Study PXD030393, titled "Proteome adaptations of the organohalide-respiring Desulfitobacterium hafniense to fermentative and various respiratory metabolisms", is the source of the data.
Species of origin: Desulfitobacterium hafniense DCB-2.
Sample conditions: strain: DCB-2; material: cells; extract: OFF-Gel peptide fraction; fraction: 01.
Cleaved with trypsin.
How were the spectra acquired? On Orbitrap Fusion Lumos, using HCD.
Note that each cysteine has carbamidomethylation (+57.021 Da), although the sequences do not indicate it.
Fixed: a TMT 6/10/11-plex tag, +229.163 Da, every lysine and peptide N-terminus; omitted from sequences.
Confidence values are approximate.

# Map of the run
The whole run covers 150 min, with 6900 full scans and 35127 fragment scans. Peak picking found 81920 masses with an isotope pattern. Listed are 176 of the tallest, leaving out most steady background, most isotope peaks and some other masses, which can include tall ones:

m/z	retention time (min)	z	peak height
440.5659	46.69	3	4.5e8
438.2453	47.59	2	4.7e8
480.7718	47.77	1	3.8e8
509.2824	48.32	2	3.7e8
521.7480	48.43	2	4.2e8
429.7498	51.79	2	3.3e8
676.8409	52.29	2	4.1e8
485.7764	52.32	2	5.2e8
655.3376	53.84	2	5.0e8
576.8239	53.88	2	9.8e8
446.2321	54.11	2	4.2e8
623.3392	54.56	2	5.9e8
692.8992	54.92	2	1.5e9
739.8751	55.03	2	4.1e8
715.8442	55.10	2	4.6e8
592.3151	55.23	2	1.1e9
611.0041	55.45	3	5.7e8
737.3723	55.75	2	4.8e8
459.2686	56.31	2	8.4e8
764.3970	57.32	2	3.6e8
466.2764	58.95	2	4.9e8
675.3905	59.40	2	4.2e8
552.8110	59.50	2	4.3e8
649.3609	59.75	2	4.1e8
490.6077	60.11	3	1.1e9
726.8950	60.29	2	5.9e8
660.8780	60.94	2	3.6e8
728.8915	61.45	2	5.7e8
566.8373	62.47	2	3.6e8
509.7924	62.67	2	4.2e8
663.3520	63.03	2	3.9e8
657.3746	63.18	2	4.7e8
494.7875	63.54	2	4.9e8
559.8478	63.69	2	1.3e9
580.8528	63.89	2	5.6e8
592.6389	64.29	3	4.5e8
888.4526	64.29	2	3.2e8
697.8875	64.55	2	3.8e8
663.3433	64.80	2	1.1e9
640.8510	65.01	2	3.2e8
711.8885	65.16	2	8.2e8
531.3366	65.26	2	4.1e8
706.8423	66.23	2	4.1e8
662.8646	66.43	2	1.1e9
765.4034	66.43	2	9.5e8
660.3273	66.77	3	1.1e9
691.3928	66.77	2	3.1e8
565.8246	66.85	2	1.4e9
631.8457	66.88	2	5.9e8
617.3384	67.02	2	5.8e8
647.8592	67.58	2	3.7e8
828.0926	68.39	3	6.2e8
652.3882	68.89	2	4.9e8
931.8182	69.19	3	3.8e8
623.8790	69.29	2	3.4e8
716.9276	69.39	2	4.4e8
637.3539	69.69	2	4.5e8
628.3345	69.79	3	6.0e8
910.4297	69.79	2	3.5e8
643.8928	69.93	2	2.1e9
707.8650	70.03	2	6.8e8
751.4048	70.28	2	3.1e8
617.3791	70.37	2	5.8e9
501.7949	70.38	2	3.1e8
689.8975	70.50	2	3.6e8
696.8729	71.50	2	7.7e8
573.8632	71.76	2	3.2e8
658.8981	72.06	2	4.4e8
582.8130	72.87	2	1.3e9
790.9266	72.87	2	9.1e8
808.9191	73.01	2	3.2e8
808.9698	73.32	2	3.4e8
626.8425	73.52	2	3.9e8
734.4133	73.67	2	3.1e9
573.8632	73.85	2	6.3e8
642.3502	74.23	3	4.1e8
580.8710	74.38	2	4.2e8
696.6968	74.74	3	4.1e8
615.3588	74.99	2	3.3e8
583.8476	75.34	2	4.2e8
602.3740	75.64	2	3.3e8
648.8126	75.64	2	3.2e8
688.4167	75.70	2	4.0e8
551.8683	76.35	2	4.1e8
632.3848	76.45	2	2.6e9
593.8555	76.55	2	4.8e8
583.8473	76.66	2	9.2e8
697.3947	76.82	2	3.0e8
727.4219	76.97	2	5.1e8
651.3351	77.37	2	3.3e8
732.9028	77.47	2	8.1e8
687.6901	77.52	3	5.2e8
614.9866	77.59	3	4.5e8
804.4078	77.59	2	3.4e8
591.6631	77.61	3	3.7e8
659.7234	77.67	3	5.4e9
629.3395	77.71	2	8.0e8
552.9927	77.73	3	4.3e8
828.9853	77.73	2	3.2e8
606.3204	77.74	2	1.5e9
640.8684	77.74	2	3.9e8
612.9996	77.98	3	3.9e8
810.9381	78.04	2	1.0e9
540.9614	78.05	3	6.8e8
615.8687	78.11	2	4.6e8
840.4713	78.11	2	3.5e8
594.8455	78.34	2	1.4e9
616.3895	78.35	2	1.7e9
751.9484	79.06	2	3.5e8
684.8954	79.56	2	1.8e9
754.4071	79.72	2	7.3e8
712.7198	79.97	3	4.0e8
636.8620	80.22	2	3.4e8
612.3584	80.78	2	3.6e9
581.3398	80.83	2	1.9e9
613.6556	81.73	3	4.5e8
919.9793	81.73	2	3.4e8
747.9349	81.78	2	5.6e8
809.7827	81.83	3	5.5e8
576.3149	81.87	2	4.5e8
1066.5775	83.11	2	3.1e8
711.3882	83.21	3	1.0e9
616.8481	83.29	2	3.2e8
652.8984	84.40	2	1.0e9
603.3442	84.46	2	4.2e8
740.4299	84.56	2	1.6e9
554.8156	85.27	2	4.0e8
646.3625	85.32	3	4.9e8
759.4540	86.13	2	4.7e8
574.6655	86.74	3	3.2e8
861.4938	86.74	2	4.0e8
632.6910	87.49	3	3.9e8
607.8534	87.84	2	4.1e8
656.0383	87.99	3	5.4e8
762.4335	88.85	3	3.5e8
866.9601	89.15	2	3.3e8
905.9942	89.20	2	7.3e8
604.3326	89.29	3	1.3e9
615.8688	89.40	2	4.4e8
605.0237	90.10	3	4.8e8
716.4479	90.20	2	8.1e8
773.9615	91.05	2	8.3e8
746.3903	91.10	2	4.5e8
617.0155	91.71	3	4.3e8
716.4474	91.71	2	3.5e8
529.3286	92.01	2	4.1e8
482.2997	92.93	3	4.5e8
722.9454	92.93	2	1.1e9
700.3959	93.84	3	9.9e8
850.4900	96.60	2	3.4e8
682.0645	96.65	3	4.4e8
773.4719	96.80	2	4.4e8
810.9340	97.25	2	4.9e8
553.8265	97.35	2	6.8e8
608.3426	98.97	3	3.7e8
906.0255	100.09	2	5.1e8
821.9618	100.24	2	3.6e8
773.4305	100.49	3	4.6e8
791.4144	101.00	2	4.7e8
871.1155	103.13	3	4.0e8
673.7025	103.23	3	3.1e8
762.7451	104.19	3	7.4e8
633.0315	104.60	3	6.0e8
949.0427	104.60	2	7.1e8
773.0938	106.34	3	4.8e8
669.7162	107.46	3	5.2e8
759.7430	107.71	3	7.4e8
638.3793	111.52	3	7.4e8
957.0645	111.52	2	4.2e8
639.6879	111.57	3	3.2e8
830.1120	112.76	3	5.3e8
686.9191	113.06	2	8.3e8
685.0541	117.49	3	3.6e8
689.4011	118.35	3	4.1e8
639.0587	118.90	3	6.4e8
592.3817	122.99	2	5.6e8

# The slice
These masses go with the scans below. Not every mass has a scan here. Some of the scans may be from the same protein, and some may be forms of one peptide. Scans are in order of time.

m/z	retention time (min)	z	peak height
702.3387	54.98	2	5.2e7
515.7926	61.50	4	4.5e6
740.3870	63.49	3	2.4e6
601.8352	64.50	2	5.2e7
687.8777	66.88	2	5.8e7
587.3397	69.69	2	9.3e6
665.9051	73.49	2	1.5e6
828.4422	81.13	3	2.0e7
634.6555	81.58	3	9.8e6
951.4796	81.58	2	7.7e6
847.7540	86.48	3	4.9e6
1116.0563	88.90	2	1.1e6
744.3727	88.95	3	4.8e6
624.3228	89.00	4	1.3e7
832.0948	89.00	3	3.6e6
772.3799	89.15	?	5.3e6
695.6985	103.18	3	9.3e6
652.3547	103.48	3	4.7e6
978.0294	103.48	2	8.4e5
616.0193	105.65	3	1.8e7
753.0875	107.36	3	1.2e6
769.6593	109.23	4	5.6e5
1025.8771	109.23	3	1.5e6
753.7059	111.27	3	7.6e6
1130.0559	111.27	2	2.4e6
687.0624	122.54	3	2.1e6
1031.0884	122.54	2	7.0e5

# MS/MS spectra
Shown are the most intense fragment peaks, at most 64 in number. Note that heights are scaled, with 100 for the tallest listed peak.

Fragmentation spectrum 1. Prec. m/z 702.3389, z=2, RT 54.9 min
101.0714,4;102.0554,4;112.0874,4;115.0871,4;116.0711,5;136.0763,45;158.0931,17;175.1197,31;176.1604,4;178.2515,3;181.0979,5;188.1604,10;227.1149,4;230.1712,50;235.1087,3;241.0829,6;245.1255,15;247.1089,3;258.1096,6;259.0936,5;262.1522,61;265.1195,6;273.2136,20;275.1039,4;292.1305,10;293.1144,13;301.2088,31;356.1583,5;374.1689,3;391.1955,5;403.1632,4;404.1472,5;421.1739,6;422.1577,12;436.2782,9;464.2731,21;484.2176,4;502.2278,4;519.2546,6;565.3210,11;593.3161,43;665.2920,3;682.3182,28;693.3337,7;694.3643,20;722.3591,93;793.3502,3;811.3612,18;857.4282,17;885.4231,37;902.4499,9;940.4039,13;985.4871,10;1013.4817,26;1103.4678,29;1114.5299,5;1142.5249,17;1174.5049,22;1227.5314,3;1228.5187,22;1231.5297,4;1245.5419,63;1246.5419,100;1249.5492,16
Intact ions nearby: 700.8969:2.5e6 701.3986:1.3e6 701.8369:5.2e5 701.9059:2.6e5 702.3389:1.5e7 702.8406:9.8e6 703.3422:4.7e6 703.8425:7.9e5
What it could be: {"AYEEYQESR": "99%"}
Marked peaks: 175.1197 = y1, 262.1522 = y2, 391.1955 = y3, 519.2546 = y4, 682.3182 = y5, 811.3612 = y6, 940.4039 = y7, 1103.4678 = y8, 301.2088 = b1, 464.2731 = b2, 593.3161 = b3, 722.3591 = b4, 885.4231 = b5, 1013.4817 = b6, 1142.5249 = b7, 158.0931 = y1-NH3, 245.1255 = y2-NH3, 374.1689 = y3-NH3, 502.2278 = y4-NH3, 665.2920 = y5-NH3, 793.3502 = y6-H2O, 273.2136 = a1, 436.2782 = a2, 565.3210 = a3, 694.3643 = a4, 857.4282 = a5, 985.4871 = a6, 1114.5299 = a7, 693.3337 = precursor-H2O 2+, 241.0829 = EE-H2O internal, 258.1096 = QE internal, 259.0936 = EE internal, 265.1195 = YE-CO internal, 275.1039 = YE-H2O internal, 292.1305 = YQ internal, 293.1144 = YE internal, 403.1632 = EYQ-H2O internal, 404.1472 = YEE-H2O internal, 421.1739 = EYQ internal, 422.1577 = YEE internal, 101.0714 = Q immonium, 102.0554 = E immonium, 112.0874 = R-NH3 immonium, 136.0763 = Y immonium, 230.1712 = intact tag

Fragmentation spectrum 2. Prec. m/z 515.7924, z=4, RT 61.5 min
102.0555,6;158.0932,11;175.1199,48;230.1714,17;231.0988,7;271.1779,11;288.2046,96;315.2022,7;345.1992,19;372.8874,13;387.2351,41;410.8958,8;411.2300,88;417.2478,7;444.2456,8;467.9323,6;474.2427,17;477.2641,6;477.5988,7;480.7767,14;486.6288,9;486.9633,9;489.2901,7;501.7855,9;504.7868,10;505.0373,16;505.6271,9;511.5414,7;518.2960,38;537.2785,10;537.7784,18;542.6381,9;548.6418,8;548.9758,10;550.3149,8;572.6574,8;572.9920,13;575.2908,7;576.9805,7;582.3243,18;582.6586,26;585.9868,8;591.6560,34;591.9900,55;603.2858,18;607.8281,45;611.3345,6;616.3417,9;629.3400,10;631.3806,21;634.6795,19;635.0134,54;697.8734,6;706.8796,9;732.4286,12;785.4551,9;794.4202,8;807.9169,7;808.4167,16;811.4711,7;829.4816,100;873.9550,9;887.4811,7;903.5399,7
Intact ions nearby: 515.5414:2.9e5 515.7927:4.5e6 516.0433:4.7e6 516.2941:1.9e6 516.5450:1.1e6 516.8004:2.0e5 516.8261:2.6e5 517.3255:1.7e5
What it could be: {"DEEKRDPTITEIR": "99%"}
Marked peaks: 175.1199 = y1, 288.2046 = y2, 417.2478 = y3, 518.2960 = y4, 631.3806 = y5, 732.4286 = y6, 829.4816 = y7, 486.6288 = y10 3+, 572.6574 = y12 3+, 345.1992 = b1, 474.2427 = b2, 603.2858 = b3, 480.7767 = b4 2+, 372.8874 = b5 3+, 616.3417 = b6 2+, 411.2300 = b6 3+, 477.2641 = b8 3+, 548.6418 = b10 3+, 591.6560 = b11 3+, 158.0932 = y1-NH3, 271.1779 = y2-NH3, 811.4711 = y7-H2O, 785.4551 = y11-NH3 2+, 550.3149 = b5-NH3 2+, 607.8281 = b6-NH3 2+, 706.8796 = b8-NH3 2+, 575.2908 = a3, 511.5414 = precursor-NH3 4+, 231.0988 = TE internal, 102.0555 = E immonium, 230.1714 = intact tag, 477.5988 = b8 3+ isotope, 486.9633 = y10 3+ isotope, 548.9758 = b10 3+ isotope, 572.9920 = y12 3+ isotope, 591.9900 = b11 3+ isotope

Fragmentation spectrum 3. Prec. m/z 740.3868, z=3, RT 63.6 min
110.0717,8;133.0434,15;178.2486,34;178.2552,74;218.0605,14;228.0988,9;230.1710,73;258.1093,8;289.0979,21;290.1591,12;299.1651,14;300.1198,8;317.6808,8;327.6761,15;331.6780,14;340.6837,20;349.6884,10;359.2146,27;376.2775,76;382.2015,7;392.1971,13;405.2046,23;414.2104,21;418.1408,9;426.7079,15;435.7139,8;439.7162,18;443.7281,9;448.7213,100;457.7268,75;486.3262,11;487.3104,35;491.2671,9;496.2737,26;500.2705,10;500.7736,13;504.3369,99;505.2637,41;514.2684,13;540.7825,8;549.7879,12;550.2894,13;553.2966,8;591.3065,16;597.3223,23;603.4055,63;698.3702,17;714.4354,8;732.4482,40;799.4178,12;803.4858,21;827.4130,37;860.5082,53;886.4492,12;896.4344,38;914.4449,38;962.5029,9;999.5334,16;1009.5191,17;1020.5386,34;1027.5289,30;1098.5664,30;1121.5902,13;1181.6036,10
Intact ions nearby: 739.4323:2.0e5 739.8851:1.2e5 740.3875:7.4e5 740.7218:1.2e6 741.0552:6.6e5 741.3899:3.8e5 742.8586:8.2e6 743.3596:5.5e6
What it could be: {"EHTTESLATCGAEVQK": "99%"}
Marked peaks: 376.2775 = y1, 504.3369 = y2, 603.4055 = y3, 732.4482 = y4, 803.4858 = y5, 860.5082 = y6, 1020.5386 = y7, 1121.5902 = y8, 359.2146 = b1, 496.2737 = b2, 597.3223 = b3, 299.1651 = b3 2+, 698.3702 = b4, 349.6884 = b4 2+, 827.4130 = b5, 414.2104 = b5 2+, 914.4449 = b6, 457.7268 = b6 2+, 1027.5289 = b7, 514.2684 = b7 2+, 1098.5664 = b8, 549.7879 = b8 2+, 486.3262 = y2-H2O, 487.3104 = y2-NH3, 714.4354 = y4-H2O, 290.1591 = b3-H2O 2+, 340.6837 = b4-H2O 2+, 405.2046 = b5-H2O 2+, 896.4344 = b6-H2O, 448.7213 = b6-H2O 2+, 1009.5191 = b7-H2O, 505.2637 = b7-H2O 2+, 540.7825 = b8-H2O 2+, 1181.6036 = b9-H2O, 591.3065 = b9-H2O 2+, 799.4178 = a5, 886.4492 = a6, 999.5334 = a7, 218.0605 = CG internal, 258.1093 = GAE internal, 289.0979 = CGA internal, 418.1408 = CGAE internal, 110.0717 = H immonium, 133.0434 = C(cam) immonium, 230.1710 = intact tag, 550.2894 = b8 2+ isotope

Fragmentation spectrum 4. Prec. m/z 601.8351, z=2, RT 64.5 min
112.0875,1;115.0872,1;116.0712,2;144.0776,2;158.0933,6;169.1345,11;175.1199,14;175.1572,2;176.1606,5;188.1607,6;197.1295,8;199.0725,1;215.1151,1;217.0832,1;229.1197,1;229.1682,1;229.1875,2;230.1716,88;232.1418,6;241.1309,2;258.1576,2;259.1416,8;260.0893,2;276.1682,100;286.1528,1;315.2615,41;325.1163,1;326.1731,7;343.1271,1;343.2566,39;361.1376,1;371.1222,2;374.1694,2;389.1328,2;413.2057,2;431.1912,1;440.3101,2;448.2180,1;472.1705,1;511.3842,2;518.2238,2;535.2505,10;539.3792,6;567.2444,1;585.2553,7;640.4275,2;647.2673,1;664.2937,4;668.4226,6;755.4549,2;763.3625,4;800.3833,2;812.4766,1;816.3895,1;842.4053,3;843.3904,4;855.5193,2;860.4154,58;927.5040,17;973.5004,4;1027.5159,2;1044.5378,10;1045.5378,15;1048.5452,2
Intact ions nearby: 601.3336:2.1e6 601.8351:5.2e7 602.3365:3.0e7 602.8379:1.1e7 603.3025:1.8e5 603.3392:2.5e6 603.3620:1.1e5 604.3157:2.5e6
What it could be: {"IPVESGDTR": "99%"}
Marked peaks: 175.1199 = y1, 276.1682 = y2, 448.2180 = y4, 535.2505 = y5, 664.2937 = y6, 763.3625 = y7, 860.4154 = y8, 343.2566 = b1, 440.3101 = b2, 539.3792 = b3, 668.4226 = b4, 755.4549 = b5, 812.4766 = b6, 927.5040 = b7, 158.0933 = y1-NH3, 258.1576 = y2-H2O, 259.1416 = y2-NH3, 374.1694 = y3-NH3, 431.1912 = y4-NH3, 518.2238 = y5-NH3, 647.2673 = y6-NH3, 842.4053 = y8-H2O, 843.3904 = y8-NH3, 315.2615 = a1, 511.3842 = a3, 640.4275 = a4, 169.1345 = PV-CO internal, 197.1295 = PV internal, 199.0725 = ES-H2O internal, 217.0832 = ES internal, 229.1197 = VE internal, 260.0893 = SGD internal, 326.1731 = PVE internal, 361.1376 = SGDT internal, 389.1328 = ESGD internal, 413.2057 = PVES internal, 585.2553 = PVESGD internal, 112.0875 = R-NH3 immonium, 230.1716 = intact tag

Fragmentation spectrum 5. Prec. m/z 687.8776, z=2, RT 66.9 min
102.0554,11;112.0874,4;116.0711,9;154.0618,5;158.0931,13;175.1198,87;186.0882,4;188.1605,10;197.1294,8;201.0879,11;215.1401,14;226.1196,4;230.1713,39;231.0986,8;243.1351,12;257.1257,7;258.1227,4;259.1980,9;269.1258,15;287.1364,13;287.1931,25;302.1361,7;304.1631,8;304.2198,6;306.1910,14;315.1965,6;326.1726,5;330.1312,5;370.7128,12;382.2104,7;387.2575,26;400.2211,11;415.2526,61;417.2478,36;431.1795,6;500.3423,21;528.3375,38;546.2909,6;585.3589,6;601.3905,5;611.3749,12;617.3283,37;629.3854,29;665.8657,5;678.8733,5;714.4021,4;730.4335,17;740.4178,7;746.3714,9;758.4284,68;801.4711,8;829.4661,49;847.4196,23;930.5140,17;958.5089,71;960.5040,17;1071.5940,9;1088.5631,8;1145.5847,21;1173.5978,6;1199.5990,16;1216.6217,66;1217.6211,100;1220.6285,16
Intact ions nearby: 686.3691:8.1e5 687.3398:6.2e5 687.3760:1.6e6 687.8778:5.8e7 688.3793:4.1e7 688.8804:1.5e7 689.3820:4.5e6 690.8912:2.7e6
What it could be: {"GQITEAELER": "99%"}
Marked peaks: 175.1198 = y1, 304.1631 = y2, 417.2478 = y3, 546.2909 = y4, 617.3283 = y5, 746.3714 = y6, 847.4196 = y7, 960.5040 = y8, 1088.5631 = y9, 287.1931 = b1, 415.2526 = b2, 528.3375 = b3, 629.3854 = b4, 758.4284 = b5, 829.4661 = b6, 958.5089 = b7, 1071.5940 = b8, 158.0931 = y1-NH3, 287.1364 = y2-NH3, 400.2211 = y3-NH3, 611.3749 = b4-H2O, 740.4178 = b5-H2O, 259.1980 = a1, 387.2575 = a2, 500.3423 = a3, 601.3905 = a4, 730.4335 = a5, 801.4711 = a6, 930.5140 = a7, 678.8733 = precursor-H2O 2+, 197.1294 = IT-H2O internal, 201.0879 = EA internal, 215.1401 = IT internal, 231.0986 = TE internal, 243.1351 = EL internal, 302.1361 = TEA internal, 330.1312 = EAE internal, 431.1795 = TEAE internal, 102.0554 = E immonium, 112.0874 = R-NH3 immonium, 230.1713 = intact tag

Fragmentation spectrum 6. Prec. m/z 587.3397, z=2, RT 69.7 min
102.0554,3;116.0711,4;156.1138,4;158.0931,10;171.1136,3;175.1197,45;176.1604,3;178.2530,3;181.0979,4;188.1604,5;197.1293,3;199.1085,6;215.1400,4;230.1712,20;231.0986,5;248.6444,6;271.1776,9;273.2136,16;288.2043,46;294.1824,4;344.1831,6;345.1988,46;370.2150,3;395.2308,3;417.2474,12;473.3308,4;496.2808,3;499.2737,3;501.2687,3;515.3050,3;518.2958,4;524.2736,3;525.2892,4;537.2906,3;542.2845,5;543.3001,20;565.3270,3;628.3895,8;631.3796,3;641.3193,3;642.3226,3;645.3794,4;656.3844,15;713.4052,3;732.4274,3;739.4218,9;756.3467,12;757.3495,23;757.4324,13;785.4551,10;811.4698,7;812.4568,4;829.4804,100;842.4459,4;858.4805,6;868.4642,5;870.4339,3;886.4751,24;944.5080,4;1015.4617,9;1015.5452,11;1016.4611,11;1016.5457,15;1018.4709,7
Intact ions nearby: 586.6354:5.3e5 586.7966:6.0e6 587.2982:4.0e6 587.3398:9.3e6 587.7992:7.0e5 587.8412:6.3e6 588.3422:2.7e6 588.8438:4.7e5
Relative to scan 2, this peptide measures about 886.48 Da lighter. The peaks in common include scan 2's b1, y1, y2, y3, y4, y5, y6 and y7.
What it could be: {"DPTITEIR": "99%"}
Marked peaks: 175.1197 = y1, 288.2043 = y2, 417.2474 = y3, 518.2958 = y4, 631.3796 = y5, 732.4274 = y6, 829.4804 = y7, 345.1988 = b1, 543.3001 = b3, 656.3844 = b4, 757.4324 = b5, 886.4751 = b6, 158.0931 = y1-NH3, 271.1776 = y2-NH3, 501.2687 = y4-NH3, 811.4698 = y7-H2O, 812.4568 = y7-NH3, 525.2892 = b3-H2O, 739.4218 = b5-H2O, 868.4642 = b6-H2O, 515.3050 = a3, 628.3895 = a4, 858.4805 = a6, 171.1136 = PT-CO internal, 181.0979 = PT-H2O internal, 197.1293 = TI-H2O internal, 199.1085 = PT internal, 215.1400 = TI internal, 231.0986 = TE internal, 344.1831 = ITE internal, 542.2845 = PTITE internal, 102.0554 = E immonium, 230.1712 = intact tag

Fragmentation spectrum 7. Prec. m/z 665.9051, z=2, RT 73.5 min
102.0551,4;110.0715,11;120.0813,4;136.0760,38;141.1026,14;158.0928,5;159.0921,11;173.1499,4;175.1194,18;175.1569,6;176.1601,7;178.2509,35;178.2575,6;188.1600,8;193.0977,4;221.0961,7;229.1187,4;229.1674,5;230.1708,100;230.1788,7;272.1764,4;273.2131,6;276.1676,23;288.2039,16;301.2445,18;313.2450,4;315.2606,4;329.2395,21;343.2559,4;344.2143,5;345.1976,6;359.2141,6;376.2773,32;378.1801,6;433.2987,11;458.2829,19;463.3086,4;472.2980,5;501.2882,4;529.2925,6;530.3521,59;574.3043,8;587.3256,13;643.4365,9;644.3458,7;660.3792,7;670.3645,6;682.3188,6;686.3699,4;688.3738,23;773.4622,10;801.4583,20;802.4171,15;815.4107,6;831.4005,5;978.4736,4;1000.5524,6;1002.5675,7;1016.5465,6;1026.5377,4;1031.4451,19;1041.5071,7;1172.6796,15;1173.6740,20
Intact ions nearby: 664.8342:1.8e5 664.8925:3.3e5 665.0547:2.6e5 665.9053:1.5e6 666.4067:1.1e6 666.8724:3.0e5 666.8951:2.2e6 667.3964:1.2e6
What it could be: {"VEETLPGK": "99%"}
Marked peaks: 376.2773 = y1, 433.2987 = y2, 530.3521 = y3, 643.4365 = y4, 1002.5675 = y7, 329.2395 = b1, 458.2829 = b2, 587.3256 = b3, 688.3738 = b4, 801.4583 = b5, 670.3645 = b4-H2O, 301.2445 = a1, 660.3792 = a4, 773.4622 = a5, 102.0551 = E immonium, 230.1708 = intact tag

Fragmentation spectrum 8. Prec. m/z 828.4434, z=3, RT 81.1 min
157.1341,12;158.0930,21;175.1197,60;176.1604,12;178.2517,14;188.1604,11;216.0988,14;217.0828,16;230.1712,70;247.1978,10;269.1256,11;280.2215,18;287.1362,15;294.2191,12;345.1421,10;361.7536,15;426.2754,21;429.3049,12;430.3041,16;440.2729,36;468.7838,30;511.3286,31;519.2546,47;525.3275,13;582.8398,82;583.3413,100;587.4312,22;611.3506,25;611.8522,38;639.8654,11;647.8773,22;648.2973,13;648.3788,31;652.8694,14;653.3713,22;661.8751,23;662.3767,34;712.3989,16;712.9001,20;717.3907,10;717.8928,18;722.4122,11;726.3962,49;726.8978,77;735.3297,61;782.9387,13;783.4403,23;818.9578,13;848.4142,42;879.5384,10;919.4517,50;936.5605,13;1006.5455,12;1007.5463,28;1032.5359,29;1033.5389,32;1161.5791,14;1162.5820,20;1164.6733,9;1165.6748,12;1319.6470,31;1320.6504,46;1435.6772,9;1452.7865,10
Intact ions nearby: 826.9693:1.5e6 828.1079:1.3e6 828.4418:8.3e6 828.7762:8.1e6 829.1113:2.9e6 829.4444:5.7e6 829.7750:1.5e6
What it could be: {"KYEGLDGTELAISESQER": "99%"}
Marked peaks: 175.1197 = y1, 519.2546 = y4, 648.2973 = y5, 735.3297 = y6, 848.4142 = y7, 919.4517 = y8, 1032.5359 = y9, 1161.5791 = y10, 1319.6470 = y12, 587.4312 = b1, 294.2191 = b1 2+, 879.5384 = b3, 440.2729 = b3 2+, 936.5605 = b4, 468.7838 = b4 2+, 525.3275 = b5 2+, 1164.6733 = b6, 582.8398 = b6 2+, 611.3506 = b7 2+, 661.8751 = b8 2+, 726.3962 = b9 2+, 782.9387 = b10 2+, 158.0930 = y1-NH3, 287.1362 = y2-NH3, 652.8694 = b8-H2O 2+, 717.3907 = b9-H2O 2+, 216.0988 = SQ internal, 217.0828 = SE internal, 345.1421 = ESQ internal, 230.1712 = intact tag, 583.3413 = b6 2+ isotope, 611.8522 = b7 2+ isotope, 653.3713 = b8-H2O 2+ isotope, 662.3767 = b8 2+ isotope, 717.8928 = b9-H2O 2+ isotope, 726.8978 = b9 2+ isotope, 783.4403 = b10 2+ isotope, 1033.5389 = y9 isotope, 1162.5820 = y10 isotope, 1165.6748 = b6 isotope, 1320.6504 = y12 isotope

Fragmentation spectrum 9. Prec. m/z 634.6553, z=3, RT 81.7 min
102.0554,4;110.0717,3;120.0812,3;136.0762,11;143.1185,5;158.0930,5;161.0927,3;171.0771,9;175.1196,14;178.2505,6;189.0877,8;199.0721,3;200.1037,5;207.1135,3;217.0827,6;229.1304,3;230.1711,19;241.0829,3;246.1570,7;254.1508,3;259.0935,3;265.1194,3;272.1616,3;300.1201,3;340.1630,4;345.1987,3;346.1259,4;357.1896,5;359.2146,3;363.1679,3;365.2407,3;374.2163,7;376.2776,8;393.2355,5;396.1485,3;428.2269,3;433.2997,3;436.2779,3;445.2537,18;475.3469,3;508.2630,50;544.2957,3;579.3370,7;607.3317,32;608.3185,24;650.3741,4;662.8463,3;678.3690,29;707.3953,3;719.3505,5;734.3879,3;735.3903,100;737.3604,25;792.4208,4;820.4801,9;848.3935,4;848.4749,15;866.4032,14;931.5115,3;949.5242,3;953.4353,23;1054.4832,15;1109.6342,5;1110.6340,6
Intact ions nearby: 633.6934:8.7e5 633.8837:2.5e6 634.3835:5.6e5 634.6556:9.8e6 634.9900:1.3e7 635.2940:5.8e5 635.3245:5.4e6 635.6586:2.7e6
What it could be: {"YDVAGITSEEYAQAR": "99%"}
Marked peaks: 175.1196 = y1, 246.1570 = y2, 374.2163 = y3, 445.2537 = y4, 608.3185 = y5, 737.3604 = y6, 866.4032 = y7, 953.4353 = y8, 1054.4832 = y9, 393.2355 = b1, 508.2630 = b2, 607.3317 = b3, 678.3690 = b4, 735.3903 = b5, 848.4749 = b6, 949.5242 = b7, 158.0930 = y1-NH3, 229.1304 = y2-NH3, 357.1896 = y3-NH3, 428.2269 = y4-NH3, 719.3505 = y6-H2O, 848.3935 = y7-H2O, 931.5115 = b7-H2O, 365.2407 = a1, 579.3370 = a3, 650.3741 = a4, 707.3953 = a5, 820.4801 = a6, 161.0927 = TS-CO internal, 171.0771 = TS-H2O internal, 189.0877 = TS internal, 199.0721 = SE-H2O internal, 200.1037 = AQ internal, 217.0827 = SE internal, 241.0829 = EE-H2O internal, 254.1508 = GIT-H2O internal, 259.0935 = EE internal, 272.1616 = GIT internal, 346.1259 = SEE internal, 363.1679 = YAQ internal, 102.0554 = E immonium, 136.0762 = Y immonium, 230.1711 = intact tag

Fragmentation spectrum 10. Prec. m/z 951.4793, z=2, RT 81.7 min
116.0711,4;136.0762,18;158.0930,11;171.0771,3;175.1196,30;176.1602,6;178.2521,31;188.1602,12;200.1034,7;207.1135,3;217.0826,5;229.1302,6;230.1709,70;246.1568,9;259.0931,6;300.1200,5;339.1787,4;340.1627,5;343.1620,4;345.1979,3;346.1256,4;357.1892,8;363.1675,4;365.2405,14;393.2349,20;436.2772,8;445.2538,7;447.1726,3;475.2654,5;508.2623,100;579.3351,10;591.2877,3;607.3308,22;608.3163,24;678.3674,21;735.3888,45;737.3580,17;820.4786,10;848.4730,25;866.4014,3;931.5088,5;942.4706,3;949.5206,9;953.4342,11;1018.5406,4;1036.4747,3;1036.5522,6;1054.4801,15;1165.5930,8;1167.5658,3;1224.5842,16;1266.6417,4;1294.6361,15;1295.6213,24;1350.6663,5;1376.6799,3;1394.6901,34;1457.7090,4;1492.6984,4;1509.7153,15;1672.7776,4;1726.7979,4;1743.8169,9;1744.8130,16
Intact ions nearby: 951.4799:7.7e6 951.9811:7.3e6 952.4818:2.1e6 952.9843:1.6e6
The same neutral mass as scan 9, at another charge and at about the same time. Recurring here: that scan's y1, y2, y4, y5, y6, y7, y8 and y9.
What it could be: {"YDVAGITSEEYAQAR": "99%"}
Marked peaks: 175.1196 = y1, 246.1568 = y2, 445.2538 = y4, 608.3163 = y5, 737.3580 = y6, 866.4014 = y7, 953.4342 = y8, 1054.4801 = y9, 1167.5658 = y10, 1224.5842 = y11, 1295.6213 = y12, 1394.6901 = y13, 1509.7153 = y14, 393.2349 = b1, 508.2623 = b2, 607.3308 = b3, 678.3674 = b4, 735.3888 = b5, 848.4730 = b6, 949.5206 = b7, 1036.5522 = b8, 1165.5930 = b9, 1294.6361 = b10, 1457.7090 = b11, 158.0930 = y1-NH3, 229.1302 = y2-NH3, 357.1892 = y3-NH3, 591.2877 = y5-NH3, 1036.4747 = y9-H2O, 1376.6799 = y13-H2O, 1492.6984 = y14-NH3, 931.5088 = b7-H2O, 1018.5406 = b8-H2O, 365.2405 = a1, 579.3351 = a3, 820.4786 = a6, 1266.6417 = a10, 942.4706 = precursor-H2O 2+, 200.1034 = AQ internal, 217.0826 = SE internal, 259.0931 = EE internal, 343.1620 = DVAG internal, 346.1256 = SEE internal, 363.1675 = YAQ internal, 447.1726 = TSEE internal, 136.0762 = Y immonium, 230.1709 = intact tag

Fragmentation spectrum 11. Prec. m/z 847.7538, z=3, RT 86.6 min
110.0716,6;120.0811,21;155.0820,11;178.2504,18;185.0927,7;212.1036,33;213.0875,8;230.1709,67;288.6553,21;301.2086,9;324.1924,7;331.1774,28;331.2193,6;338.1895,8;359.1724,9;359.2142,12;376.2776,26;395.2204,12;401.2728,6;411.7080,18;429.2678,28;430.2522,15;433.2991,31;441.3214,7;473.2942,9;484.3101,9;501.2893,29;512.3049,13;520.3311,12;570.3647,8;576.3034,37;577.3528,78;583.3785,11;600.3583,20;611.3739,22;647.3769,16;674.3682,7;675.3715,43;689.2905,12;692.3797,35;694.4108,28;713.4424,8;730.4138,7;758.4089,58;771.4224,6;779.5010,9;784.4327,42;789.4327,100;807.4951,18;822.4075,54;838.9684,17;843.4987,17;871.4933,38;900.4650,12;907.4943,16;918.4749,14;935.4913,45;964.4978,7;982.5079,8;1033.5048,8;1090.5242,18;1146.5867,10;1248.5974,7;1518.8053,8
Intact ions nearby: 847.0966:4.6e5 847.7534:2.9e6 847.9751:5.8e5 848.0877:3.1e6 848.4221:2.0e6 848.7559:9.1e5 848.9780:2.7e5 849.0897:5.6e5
What it could be: {"AQM[Oxidation]VM[Oxidation]LPGGFSAGDEPDGSGK": "99%"}
Marked peaks: 376.2776 = y1, 433.2991 = y2, 520.3311 = y3, 577.3528 = y4, 692.3797 = y5, 789.4327 = y6, 395.2204 = y6 2+, 918.4749 = y7, 1033.5048 = y8, 1090.5242 = y9, 1248.5974 = y11, 301.2086 = b1, 429.2678 = b2, 576.3034 = b3, 675.3715 = b4, 822.4075 = b5, 935.4913 = b6, 1146.5867 = b9, 674.3682 = y5-H2O, 771.4224 = y6-H2O, 900.4650 = y7-H2O, 512.3049 = b3-CH4SO, 611.3739 = b4-CH4SO, 758.4089 = b5-CH4SO, 871.4933 = b6-CH4SO, 401.2728 = a2, 647.3769 = a4, 907.4943 = a6, 155.0820 = PG internal, 185.0927 = PD-CO internal, 212.1036 = PGG internal, 213.0875 = PD internal, 359.1724 = PGGF internal, 120.0811 = F immonium, 230.1709 = intact tag

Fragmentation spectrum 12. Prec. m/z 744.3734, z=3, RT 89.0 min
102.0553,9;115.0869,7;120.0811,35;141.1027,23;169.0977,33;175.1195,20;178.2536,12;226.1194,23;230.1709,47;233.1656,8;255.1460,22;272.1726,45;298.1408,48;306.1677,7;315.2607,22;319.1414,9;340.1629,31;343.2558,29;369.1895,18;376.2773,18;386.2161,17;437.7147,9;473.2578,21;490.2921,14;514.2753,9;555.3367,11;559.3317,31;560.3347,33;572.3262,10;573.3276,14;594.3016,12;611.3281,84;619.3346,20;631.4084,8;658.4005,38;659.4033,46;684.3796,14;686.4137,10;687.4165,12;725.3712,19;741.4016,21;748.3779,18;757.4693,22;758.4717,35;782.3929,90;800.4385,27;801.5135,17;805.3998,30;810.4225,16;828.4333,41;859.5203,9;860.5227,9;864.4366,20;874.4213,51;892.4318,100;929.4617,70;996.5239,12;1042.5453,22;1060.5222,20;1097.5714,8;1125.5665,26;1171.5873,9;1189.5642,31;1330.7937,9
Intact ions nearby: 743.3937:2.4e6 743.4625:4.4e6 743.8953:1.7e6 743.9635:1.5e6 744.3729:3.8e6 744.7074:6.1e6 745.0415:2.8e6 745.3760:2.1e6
What it could be: {"IM[Oxidation]EEGSPAELFGNPQNPR": "99%"}
Marked peaks: 175.1195 = y1, 272.1726 = y2, 386.2161 = y3, 514.2753 = y4, 611.3281 = y5, 306.1677 = y5 2+, 725.3712 = y6, 782.3929 = y7, 929.4617 = y8, 1042.5453 = y9, 1171.5873 = y10, 343.2558 = b1, 490.2921 = b2, 619.3346 = b3, 748.3779 = b4, 805.3998 = b5, 892.4318 = b6, 1060.5222 = b8, 1189.5642 = b9, 255.1460 = y2-NH3, 369.1895 = y3-NH3, 594.3016 = y5-NH3, 555.3367 = b3-CH4SO, 684.3796 = b4-CH4SO, 741.4016 = b5-CH4SO, 828.4333 = b6-CH4SO, 874.4213 = b6-H2O, 996.5239 = b8-CH4SO, 1125.5665 = b9-CH4SO, 315.2607 = a1, 864.4366 = a6, 141.1027 = PA-CO internal, 169.0977 = PA internal, 226.1194 = PQ internal, 298.1408 = PAE internal, 319.1414 = FGN internal, 340.1629 = NPQ internal, 102.0553 = E immonium, 120.0811 = F immonium, 230.1709 = intact tag

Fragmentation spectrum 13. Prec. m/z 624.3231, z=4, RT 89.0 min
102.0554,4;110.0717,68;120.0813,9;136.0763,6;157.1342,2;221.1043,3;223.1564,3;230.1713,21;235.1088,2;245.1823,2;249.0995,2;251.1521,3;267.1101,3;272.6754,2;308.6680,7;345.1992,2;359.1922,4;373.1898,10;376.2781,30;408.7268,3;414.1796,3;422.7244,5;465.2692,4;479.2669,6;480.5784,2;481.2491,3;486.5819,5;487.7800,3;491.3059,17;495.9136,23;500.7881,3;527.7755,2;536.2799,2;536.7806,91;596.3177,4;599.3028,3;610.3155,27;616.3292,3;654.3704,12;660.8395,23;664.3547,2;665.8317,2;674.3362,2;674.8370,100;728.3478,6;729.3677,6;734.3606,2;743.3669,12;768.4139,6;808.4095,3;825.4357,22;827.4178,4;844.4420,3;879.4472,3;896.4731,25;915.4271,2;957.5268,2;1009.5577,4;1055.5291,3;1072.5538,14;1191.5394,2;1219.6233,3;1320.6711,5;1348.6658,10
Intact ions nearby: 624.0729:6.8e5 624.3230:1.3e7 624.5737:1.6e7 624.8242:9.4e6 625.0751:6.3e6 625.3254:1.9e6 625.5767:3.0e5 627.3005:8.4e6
What it could be: {"DRDEVIDFEHLAGNYDK": "99%"}
Marked peaks: 376.2781 = y1, 491.3059 = y2, 654.3704 = y3, 768.4139 = y4, 825.4357 = y5, 896.4731 = y6, 1009.5577 = y7, 345.1992 = b1, 251.1521 = b2 2+, 616.3292 = b3, 308.6680 = b3 2+, 373.1898 = b4 2+, 844.4420 = b5, 422.7244 = b5 2+, 957.5268 = b6, 479.2669 = b6 2+, 1072.5538 = b7, 536.7806 = b7 2+, 1219.6233 = b8, 610.3155 = b8 2+, 1348.6658 = b9, 674.8370 = b9 2+, 743.3669 = b10 2+, 495.9136 = b10 3+, 808.4095 = y5-NH3, 879.4472 = y6-NH3, 599.3028 = b3-NH3, 728.3478 = b4-NH3, 827.4178 = b5-NH3, 1055.5291 = b7-NH3, 527.7755 = b7-H2O 2+, 665.8317 = b9-H2O 2+, 734.3606 = b10-H2O 2+, 1320.6711 = a9, 249.0995 = EH-H2O internal, 267.1101 = EH internal, 414.1796 = FEH internal, 102.0554 = E immonium, 110.0717 = H immonium, 120.0813 = F immonium, 136.0763 = Y immonium, 230.1713 = intact tag

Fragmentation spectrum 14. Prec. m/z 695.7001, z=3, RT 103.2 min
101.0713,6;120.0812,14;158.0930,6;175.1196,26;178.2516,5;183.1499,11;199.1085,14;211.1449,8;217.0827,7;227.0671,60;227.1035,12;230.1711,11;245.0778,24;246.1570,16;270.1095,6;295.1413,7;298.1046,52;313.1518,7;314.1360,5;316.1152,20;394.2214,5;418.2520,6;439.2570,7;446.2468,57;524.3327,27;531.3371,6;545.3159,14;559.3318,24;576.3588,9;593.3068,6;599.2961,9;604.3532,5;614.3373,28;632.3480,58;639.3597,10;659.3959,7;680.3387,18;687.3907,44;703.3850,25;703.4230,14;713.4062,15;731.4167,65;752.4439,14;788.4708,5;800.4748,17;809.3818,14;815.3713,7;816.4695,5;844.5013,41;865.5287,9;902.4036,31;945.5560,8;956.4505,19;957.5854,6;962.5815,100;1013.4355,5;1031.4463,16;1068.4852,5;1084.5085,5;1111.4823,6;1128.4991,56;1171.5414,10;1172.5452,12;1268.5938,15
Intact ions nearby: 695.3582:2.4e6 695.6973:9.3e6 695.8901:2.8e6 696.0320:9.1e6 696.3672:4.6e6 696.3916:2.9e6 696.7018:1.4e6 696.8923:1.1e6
What it could be: {"TDVSVLLPESSENYFR": "99%"}
Marked peaks: 175.1196 = y1, 599.2961 = y4, 815.3713 = y6, 902.4036 = y7, 1031.4463 = y8, 1128.4991 = y9, 446.2468 = b2, 545.3159 = b3, 632.3480 = b4, 731.4167 = b5, 844.5013 = b6, 957.5854 = b7, 158.0930 = y1-NH3, 1013.4355 = y8-H2O, 1111.4823 = y9-NH3, 614.3373 = b4-H2O, 713.4062 = b5-H2O, 418.2520 = a2, 604.3532 = a4, 703.4230 = a5, 314.1360 = PES internal, 120.0812 = F immonium, 230.1711 = intact tag

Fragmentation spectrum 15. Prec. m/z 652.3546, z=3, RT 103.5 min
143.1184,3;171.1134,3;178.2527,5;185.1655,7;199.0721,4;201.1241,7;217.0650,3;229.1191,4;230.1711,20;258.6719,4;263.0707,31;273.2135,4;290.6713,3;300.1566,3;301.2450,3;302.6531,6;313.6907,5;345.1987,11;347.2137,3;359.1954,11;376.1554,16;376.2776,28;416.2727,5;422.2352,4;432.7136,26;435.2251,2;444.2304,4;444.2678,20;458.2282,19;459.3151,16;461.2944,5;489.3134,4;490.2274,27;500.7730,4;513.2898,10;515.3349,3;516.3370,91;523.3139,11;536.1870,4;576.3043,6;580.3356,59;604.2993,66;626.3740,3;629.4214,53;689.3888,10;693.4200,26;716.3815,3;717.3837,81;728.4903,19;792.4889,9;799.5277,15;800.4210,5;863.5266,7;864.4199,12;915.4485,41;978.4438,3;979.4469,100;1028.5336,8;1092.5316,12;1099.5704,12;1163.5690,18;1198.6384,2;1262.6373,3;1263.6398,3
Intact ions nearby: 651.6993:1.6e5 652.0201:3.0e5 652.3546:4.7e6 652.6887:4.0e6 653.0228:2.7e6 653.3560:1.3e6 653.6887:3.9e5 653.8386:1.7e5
What it could be: {"DVCLM[Oxidation]DLAVIGM[Oxidation]K": "99%"}
Marked peaks: 376.2776 = y1, 523.3139 = y2, 580.3356 = y3, 290.6713 = y3 2+, 693.4200 = y4, 347.2137 = y4 2+, 792.4889 = y5, 863.5266 = y6, 345.1987 = b1, 444.2678 = b2, 604.2993 = b3, 717.3837 = b4, 864.4199 = b5, 979.4469 = b6, 1092.5316 = b7, 1163.5690 = b8, 1262.6373 = b9, 459.3151 = y2-CH4SO, 516.3370 = y3-CH4SO, 258.6719 = y3-CH4SO 2+, 629.4214 = y4-CH4SO, 728.4903 = y5-CH4SO, 799.5277 = y6-CH4SO, 800.4210 = b5-CH4SO, 915.4485 = b6-CH4SO, 1028.5336 = b7-CH4SO, 1099.5704 = b8-CH4SO, 1198.6384 = b9-CH4SO, 416.2727 = a2, 576.3043 = a3, 689.3888 = a4, 143.1184 = AV-CO internal, 171.1134 = AV internal, 201.1241 = DL-CO internal, 229.1191 = DL internal, 263.0707 = M[Oxidation]D internal, 300.1566 = DLA internal, 376.1554 = LM[Oxidation]D internal, 536.1870 = CLM[Oxidation]D internal, 230.1711 = intact tag, 1263.6398 = b9 isotope

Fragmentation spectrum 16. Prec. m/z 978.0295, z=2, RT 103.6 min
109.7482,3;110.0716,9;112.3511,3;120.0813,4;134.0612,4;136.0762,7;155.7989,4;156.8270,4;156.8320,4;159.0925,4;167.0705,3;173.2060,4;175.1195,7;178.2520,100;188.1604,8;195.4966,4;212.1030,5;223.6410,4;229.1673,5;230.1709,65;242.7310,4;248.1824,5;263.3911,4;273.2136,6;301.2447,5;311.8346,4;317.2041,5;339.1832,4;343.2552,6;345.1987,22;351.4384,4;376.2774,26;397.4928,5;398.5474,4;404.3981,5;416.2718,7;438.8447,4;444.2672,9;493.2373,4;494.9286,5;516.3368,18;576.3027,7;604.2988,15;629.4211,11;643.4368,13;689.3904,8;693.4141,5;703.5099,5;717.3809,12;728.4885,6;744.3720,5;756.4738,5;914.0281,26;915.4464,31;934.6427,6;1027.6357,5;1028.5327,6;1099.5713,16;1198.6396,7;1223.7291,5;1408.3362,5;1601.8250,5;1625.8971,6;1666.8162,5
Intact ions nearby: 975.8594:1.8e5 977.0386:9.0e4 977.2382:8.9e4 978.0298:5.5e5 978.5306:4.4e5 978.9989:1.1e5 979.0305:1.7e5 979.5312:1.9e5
The same neutral mass as scan 15, at another charge and at about the same time. The peaks in common include scan 15's b1, b2, b3, b4, y1 and y4.
What it could be: {"DVCLM[Oxidation]DLAVIGM[Oxidation]K": "98%"}
Marked peaks: 376.2774 = y1, 693.4141 = y4, 345.1987 = b1, 444.2672 = b2, 604.2988 = b3, 717.3809 = b4, 516.3368 = y3-CH4SO, 629.4211 = y4-CH4SO, 728.4885 = y5-CH4SO, 1027.6357 = y8-CH4SO, 915.4464 = b6-CH4SO, 1028.5327 = b7-CH4SO, 1099.5713 = b8-CH4SO, 1198.6396 = b9-CH4SO, 317.2041 = a1, 416.2718 = a2, 576.3027 = a3, 689.3904 = a4, 230.1709 = intact tag

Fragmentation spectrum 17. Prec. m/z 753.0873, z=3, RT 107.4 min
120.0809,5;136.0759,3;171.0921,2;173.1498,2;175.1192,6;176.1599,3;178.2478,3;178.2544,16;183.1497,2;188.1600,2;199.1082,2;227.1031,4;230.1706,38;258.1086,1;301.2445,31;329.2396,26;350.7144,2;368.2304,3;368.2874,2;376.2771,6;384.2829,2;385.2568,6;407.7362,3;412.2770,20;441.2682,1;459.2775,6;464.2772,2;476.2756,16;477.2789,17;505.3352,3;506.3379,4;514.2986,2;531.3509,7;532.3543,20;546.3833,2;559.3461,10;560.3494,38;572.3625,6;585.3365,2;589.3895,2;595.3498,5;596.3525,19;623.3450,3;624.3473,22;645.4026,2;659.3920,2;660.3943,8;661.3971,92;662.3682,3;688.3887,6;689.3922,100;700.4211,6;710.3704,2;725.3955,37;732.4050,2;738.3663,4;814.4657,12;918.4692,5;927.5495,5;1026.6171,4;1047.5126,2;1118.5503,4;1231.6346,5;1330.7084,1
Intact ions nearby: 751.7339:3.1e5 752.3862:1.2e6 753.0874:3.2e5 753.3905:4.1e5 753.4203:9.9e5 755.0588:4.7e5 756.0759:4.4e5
What it could be: {"TQLQNIVIAEGEFAEPIR": "90%"}
Marked peaks: 175.1192 = y1, 385.2568 = y3, 514.2986 = y4, 585.3365 = y5, 732.4050 = y6, 918.4692 = y8, 1047.5126 = y9, 1118.5503 = y10, 1231.6346 = y11, 1330.7084 = y12, 459.2775 = b2, 572.3625 = b3, 700.4211 = b4, 814.4657 = b5, 927.5495 = b6, 1026.6171 = b7, 368.2304 = y3-NH3, 441.2682 = b2-H2O, 120.0809 = F immonium, 230.1706 = intact tag

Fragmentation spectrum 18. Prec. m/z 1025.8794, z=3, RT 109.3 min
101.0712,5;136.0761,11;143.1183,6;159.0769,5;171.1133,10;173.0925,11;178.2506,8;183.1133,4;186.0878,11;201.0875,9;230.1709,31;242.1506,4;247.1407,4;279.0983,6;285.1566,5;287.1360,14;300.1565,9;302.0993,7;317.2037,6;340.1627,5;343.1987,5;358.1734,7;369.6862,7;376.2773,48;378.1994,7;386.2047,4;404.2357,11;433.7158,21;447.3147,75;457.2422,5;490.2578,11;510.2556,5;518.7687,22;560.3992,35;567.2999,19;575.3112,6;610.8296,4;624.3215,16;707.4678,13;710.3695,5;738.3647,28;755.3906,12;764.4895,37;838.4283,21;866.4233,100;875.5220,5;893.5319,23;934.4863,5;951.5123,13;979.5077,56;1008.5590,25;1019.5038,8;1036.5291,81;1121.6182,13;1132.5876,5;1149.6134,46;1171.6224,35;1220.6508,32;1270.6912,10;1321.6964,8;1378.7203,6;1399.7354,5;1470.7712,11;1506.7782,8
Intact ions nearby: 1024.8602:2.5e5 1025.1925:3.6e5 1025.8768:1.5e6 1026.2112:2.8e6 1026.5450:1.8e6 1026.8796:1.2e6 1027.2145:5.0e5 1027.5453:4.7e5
What it could be: {"SSYGNQIGLATGQVAEVYDEGFIAK": "99%"}
Marked peaks: 376.2773 = y1, 447.3147 = y2, 560.3992 = y3, 707.4678 = y4, 764.4895 = y5, 893.5319 = y6, 1008.5590 = y7, 1171.6224 = y8, 1270.6912 = y9, 1399.7354 = y10, 1470.7712 = y11, 317.2037 = b1, 404.2357 = b2, 567.2999 = b3, 624.3215 = b4, 738.3647 = b5, 866.4233 = b6, 979.5077 = b7, 1036.5291 = b8, 1149.6134 = b9, 1220.6508 = b10, 1321.6964 = b11, 1378.7203 = b12, 1506.7782 = b13, 875.5220 = y6-H2O, 1019.5038 = b8-NH3, 1132.5876 = b9-NH3, 710.3695 = a5, 838.4283 = a6, 951.5123 = a7, 1121.6182 = a9, 143.1183 = IG-CO internal, 159.0769 = TG internal, 171.1133 = IG internal, 173.0925 = AT internal, 186.0878 = GQ internal, 201.0875 = AE internal, 242.1506 = QI internal, 279.0983 = YD internal, 285.1566 = GQV internal, 287.1360 = TGQ internal, 300.1565 = VAE internal, 302.0993 = DEG internal, 343.1987 = GLAT internal, 358.1734 = ATGQ internal, 386.2047 = TGQV internal, 101.0712 = Q immonium, 136.0761 = Y immonium, 230.1709 = intact tag

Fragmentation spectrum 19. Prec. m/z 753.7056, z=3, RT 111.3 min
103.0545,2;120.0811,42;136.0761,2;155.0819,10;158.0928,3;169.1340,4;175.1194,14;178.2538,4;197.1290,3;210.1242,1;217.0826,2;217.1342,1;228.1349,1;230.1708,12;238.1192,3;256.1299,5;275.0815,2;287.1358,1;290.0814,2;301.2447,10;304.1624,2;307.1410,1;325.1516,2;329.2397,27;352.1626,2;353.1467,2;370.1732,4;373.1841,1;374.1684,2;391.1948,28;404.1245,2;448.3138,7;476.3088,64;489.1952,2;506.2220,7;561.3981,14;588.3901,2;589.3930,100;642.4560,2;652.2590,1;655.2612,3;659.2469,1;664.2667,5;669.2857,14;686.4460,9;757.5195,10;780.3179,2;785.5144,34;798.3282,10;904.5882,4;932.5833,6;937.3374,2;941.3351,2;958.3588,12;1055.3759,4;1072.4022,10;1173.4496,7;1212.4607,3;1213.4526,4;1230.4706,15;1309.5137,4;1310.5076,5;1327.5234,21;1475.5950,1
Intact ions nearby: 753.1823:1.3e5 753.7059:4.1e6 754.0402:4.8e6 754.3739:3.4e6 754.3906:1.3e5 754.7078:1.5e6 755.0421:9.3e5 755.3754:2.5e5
What it could be: {"VFIPVFPGTNCEYDSER": "99%"}
Marked peaks: 175.1194 = y1, 304.1624 = y2, 391.1948 = y3, 506.2220 = y4, 669.2857 = y5, 798.3282 = y6, 958.3588 = y7, 1072.4022 = y8, 1173.4496 = y9, 1230.4706 = y10, 1327.5234 = y11, 664.2667 = y11 2+, 329.2397 = b1, 476.3088 = b2, 589.3930 = b3, 686.4460 = b4, 785.5144 = b5, 932.5833 = b6, 158.0928 = y1-NH3, 287.1358 = y2-NH3, 373.1841 = y3-H2O, 374.1684 = y3-NH3, 489.1952 = y4-NH3, 652.2590 = y5-NH3, 780.3179 = y6-H2O, 941.3351 = y7-NH3, 1055.3759 = y8-NH3, 1212.4607 = y10-H2O, 1213.4526 = y10-NH3, 1309.5137 = y11-H2O, 1310.5076 = y11-NH3, 655.2612 = y11-H2O 2+, 301.2447 = a1, 448.3138 = a2, 561.3981 = a3, 757.5195 = a5, 904.5882 = a6, 155.0819 = PG internal, 169.1340 = PV-CO internal, 197.1290 = PV internal, 217.0826 = SE internal, 238.1192 = PGT-H2O internal, 256.1299 = PGT internal, 275.0815 = NC internal, 290.0814 = CE internal, 370.1732 = PGTN internal, 404.1245 = NCE internal, 659.2469 = PGTNCE internal, 120.0811 = F immonium, 136.0761 = Y immonium, 230.1708 = intact tag

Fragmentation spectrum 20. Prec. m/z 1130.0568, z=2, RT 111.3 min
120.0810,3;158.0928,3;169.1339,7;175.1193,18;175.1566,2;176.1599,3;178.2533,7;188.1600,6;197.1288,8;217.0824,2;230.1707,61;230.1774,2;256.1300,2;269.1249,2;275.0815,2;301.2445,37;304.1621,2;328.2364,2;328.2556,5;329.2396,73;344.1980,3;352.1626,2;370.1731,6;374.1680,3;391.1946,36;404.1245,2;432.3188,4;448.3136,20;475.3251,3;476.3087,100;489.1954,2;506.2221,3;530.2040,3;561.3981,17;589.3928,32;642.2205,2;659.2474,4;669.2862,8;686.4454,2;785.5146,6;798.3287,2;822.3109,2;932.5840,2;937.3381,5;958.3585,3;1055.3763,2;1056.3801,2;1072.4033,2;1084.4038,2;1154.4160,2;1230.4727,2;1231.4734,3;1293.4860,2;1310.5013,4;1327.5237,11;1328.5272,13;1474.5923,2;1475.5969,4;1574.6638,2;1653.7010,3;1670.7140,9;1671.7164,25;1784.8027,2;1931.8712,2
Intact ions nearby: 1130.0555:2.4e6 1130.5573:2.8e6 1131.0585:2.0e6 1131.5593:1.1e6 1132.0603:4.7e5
Same neutral mass as scan 19, in a different charge state and at about the same time. Shared peaks include that scan's y3, y4, y5, y6, y7, y8, y10 and y11.
What it could be: {"VFIPVFPGTNCEYDSER": "99%"}
Marked peaks: 175.1193 = y1, 304.1621 = y2, 391.1946 = y3, 506.2221 = y4, 669.2862 = y5, 798.3287 = y6, 958.3585 = y7, 1072.4033 = y8, 1230.4727 = y10, 1327.5237 = y11, 1474.5923 = y12, 1670.7140 = y14, 329.2396 = b1, 476.3087 = b2, 589.3928 = b3, 686.4454 = b4, 785.5146 = b5, 932.5840 = b6, 158.0928 = y1-NH3, 374.1680 = y3-NH3, 489.1954 = y4-NH3, 1055.3763 = y8-NH3, 1310.5013 = y11-NH3, 1653.7010 = y14-NH3, 301.2445 = a1, 448.3136 = a2, 561.3981 = a3, 169.1339 = PV-CO internal, 197.1288 = PV internal, 217.0824 = SE internal, 256.1300 = PGT internal, 275.0815 = NC internal, 344.1980 = PVF internal, 370.1731 = PGTN internal, 404.1245 = NCE internal, 530.2040 = PGTNC internal, 659.2474 = PGTNCE internal, 120.0810 = F immonium, 230.1707 = intact tag, 1056.3801 = y8-NH3 isotope, 1231.4734 = y10 isotope, 1328.5272 = y11 isotope, 1475.5969 = y12 isotope

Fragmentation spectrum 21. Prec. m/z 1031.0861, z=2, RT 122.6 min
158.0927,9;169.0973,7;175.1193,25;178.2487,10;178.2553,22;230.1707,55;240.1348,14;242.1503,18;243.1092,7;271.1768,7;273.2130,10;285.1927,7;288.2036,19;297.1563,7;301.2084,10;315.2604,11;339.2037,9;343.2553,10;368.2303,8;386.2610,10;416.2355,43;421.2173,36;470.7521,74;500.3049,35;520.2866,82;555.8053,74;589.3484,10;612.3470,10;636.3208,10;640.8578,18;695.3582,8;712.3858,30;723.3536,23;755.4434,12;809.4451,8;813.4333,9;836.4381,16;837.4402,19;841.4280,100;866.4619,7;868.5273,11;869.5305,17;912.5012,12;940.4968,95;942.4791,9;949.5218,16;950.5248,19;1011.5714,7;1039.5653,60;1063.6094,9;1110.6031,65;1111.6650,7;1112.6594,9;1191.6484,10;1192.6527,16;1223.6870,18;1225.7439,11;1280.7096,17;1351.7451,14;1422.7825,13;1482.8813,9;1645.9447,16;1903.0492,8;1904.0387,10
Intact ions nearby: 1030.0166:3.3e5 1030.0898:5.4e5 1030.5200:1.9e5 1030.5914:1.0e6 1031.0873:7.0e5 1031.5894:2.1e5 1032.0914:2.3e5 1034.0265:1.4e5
What it could be: {"ADYGSIILEIPAAVELR as its M+2 isotope": "90%"}
Marked peaks: 175.1193 = y1, 288.2036 = y2, 755.4434 = y7, 868.5273 = y8, 301.2084 = b1, 416.2355 = b2, 636.3208 = b4, 723.3536 = b5, 836.4381 = b6, 949.5218 = b7, 1191.6484 = b9, 158.0927 = y1-NH3, 271.1768 = y2-NH3, 273.2130 = a1, 695.3582 = a5, 230.1707 = intact tag, 837.4402 = b6 isotope, 869.5305 = y8 isotope, 950.5248 = b7 isotope, 1192.6527 = b9 isotope

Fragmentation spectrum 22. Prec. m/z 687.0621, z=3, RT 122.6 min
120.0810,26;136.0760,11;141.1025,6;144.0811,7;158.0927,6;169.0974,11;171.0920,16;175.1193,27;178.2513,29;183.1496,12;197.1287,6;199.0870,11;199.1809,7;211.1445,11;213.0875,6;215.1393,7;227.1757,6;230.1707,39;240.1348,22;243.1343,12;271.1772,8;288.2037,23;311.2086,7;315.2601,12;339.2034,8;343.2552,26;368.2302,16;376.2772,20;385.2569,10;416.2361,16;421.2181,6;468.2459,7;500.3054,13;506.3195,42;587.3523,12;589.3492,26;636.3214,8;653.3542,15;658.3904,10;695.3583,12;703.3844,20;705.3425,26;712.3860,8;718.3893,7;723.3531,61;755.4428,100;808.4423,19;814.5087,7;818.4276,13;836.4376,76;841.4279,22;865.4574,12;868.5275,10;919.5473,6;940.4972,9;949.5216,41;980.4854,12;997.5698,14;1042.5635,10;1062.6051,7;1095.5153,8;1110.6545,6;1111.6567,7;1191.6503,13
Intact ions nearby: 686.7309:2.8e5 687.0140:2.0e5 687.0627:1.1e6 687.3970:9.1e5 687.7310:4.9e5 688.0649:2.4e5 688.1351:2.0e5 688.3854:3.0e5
What it could be: {"ADYGSIILEIPAAVELR": "99%"}
Marked peaks: 175.1193 = y1, 288.2037 = y2, 587.3523 = y5, 658.3904 = y6, 755.4428 = y7, 868.5275 = y8, 997.5698 = y9, 1110.6545 = y10, 416.2361 = b2, 636.3214 = b4, 723.3531 = b5, 836.4376 = b6, 949.5216 = b7, 1062.6051 = b8, 1191.6503 = b9, 158.0927 = y1-NH3, 271.1772 = y2-NH3, 705.3425 = b5-H2O, 818.4276 = b6-H2O, 695.3583 = a5, 808.4423 = a6, 141.1025 = PA-CO internal, 169.0974 = PA internal, 183.1496 = IP-CO internal, 199.1809 = II-CO internal, 211.1445 = IP internal, 215.1393 = LE-CO internal, 227.1757 = II internal, 240.1348 = PAA internal, 243.1343 = LE internal, 339.2034 = PAAV internal, 468.2459 = PAAVE internal, 136.0760 = Y immonium, 230.1707 = intact tag, 1111.6567 = y10 isotope

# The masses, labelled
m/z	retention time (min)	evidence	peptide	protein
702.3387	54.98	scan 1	AYEEYQESR	Phosphoribosylformylglycinamidine synthase (B8FNZ8)
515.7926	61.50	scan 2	DEEKRDPTITEIR	Phosphoribosylformylglycinamidine synthase (B8FNZ8)
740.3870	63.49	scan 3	EHTTESLATCGAEVQK	Phosphoribosylformylglycinamidine synthase (B8FNZ8)
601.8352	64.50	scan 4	IPVESGDTR	Phosphoribosylformylglycinamidine synthase (B8FNZ8)
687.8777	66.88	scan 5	GQITEAELER	Phosphoribosylformylglycinamidine synthase (B8FNZ8)
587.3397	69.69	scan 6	DPTITEIR	Phosphoribosylformylglycinamidine synthase (B8FNZ8)
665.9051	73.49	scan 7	VEETLPGK	Phosphoribosylformylglycinamidine synthase (B8FNZ8)
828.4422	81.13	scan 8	KYEGLDGTELAISESQER	Phosphoribosylformylglycinamidine synthase (B8FNZ8)
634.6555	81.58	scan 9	YDVAGITSEEYAQAR	Phosphoribosylformylglycinamidine synthase (B8FNZ8)
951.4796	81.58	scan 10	YDVAGITSEEYAQAR	Phosphoribosylformylglycinamidine synthase (B8FNZ8)
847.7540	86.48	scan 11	AQM[Oxidation]VM[Oxidation]LPGGFSAGDEPDGSGK	Phosphoribosylformylglycinamidine synthase (B8FNZ8)
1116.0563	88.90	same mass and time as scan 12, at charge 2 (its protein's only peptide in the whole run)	IM[Oxidation]EEGSPAELFGNPQNPR	ABC transporter related (B8FYZ3) (rests on one peptide)
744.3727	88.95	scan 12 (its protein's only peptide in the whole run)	IM[Oxidation]EEGSPAELFGNPQNPR	ABC transporter related (B8FYZ3) (rests on one peptide)
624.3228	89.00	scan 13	DRDEVIDFEHLAGNYDK	Phosphoribosylformylglycinamidine synthase (B8FNZ8)
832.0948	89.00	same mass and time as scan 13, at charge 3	DRDEVIDFEHLAGNYDK	Phosphoribosylformylglycinamidine synthase (B8FNZ8)
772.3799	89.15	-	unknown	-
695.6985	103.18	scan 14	TDVSVLLPESSENYFR	Phosphoribosylformylglycinamidine synthase (B8FNZ8)
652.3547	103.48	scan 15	DVCLM[Oxidation]DLAVIGM[Oxidation]K	Phosphoribosylformylglycinamidine synthase (B8FNZ8)
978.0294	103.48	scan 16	DVCLM[Oxidation]DLAVIGM[Oxidation]K	Phosphoribosylformylglycinamidine synthase (B8FNZ8)
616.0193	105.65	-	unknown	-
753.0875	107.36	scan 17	TQLQNIVIAEGEFAEPIR	Phosphoribosylformylglycinamidine synthase (B8FNZ8)
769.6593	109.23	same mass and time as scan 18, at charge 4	SSYGNQIGLATGQVAEVYDEGFIAK	Phosphoribosylformylglycinamidine synthase (B8FNZ8)
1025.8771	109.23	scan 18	SSYGNQIGLATGQVAEVYDEGFIAK	Phosphoribosylformylglycinamidine synthase (B8FNZ8)
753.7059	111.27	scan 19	VFIPVFPGTNCEYDSER	Phosphoribosylformylglycinamidine synthase (B8FNZ8)
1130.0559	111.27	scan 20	VFIPVFPGTNCEYDSER	Phosphoribosylformylglycinamidine synthase (B8FNZ8)
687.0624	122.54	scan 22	ADYGSIILEIPAAVELR	Phosphoribosylformylglycinamidine synthase (B8FNZ8)
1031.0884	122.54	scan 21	ADYGSIILEIPAAVELR as its M+2 isotope	Phosphoribosylformylglycinamidine synthase (B8FNZ8)

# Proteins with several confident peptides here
- Scans 1, 2, 3, 4, 5, 6, 7, 8, 9, 10, 11, 13, 14, 15, 16, 17, 18, 19, 20, 21 and 22: 17 peptides of Phosphoribosylformylglycinamidine synthase (Dhaf_1471, B8FNZ8). These scans cover residues 46-60, 127-136, 207-219, 236-253, 255-263, 275-287, 377-384, 399-423, 471-486, 540-557, 619-634, 721-729, 864-880, 930-946, 1022-1038 and 1074-1094 of its 1284 residues.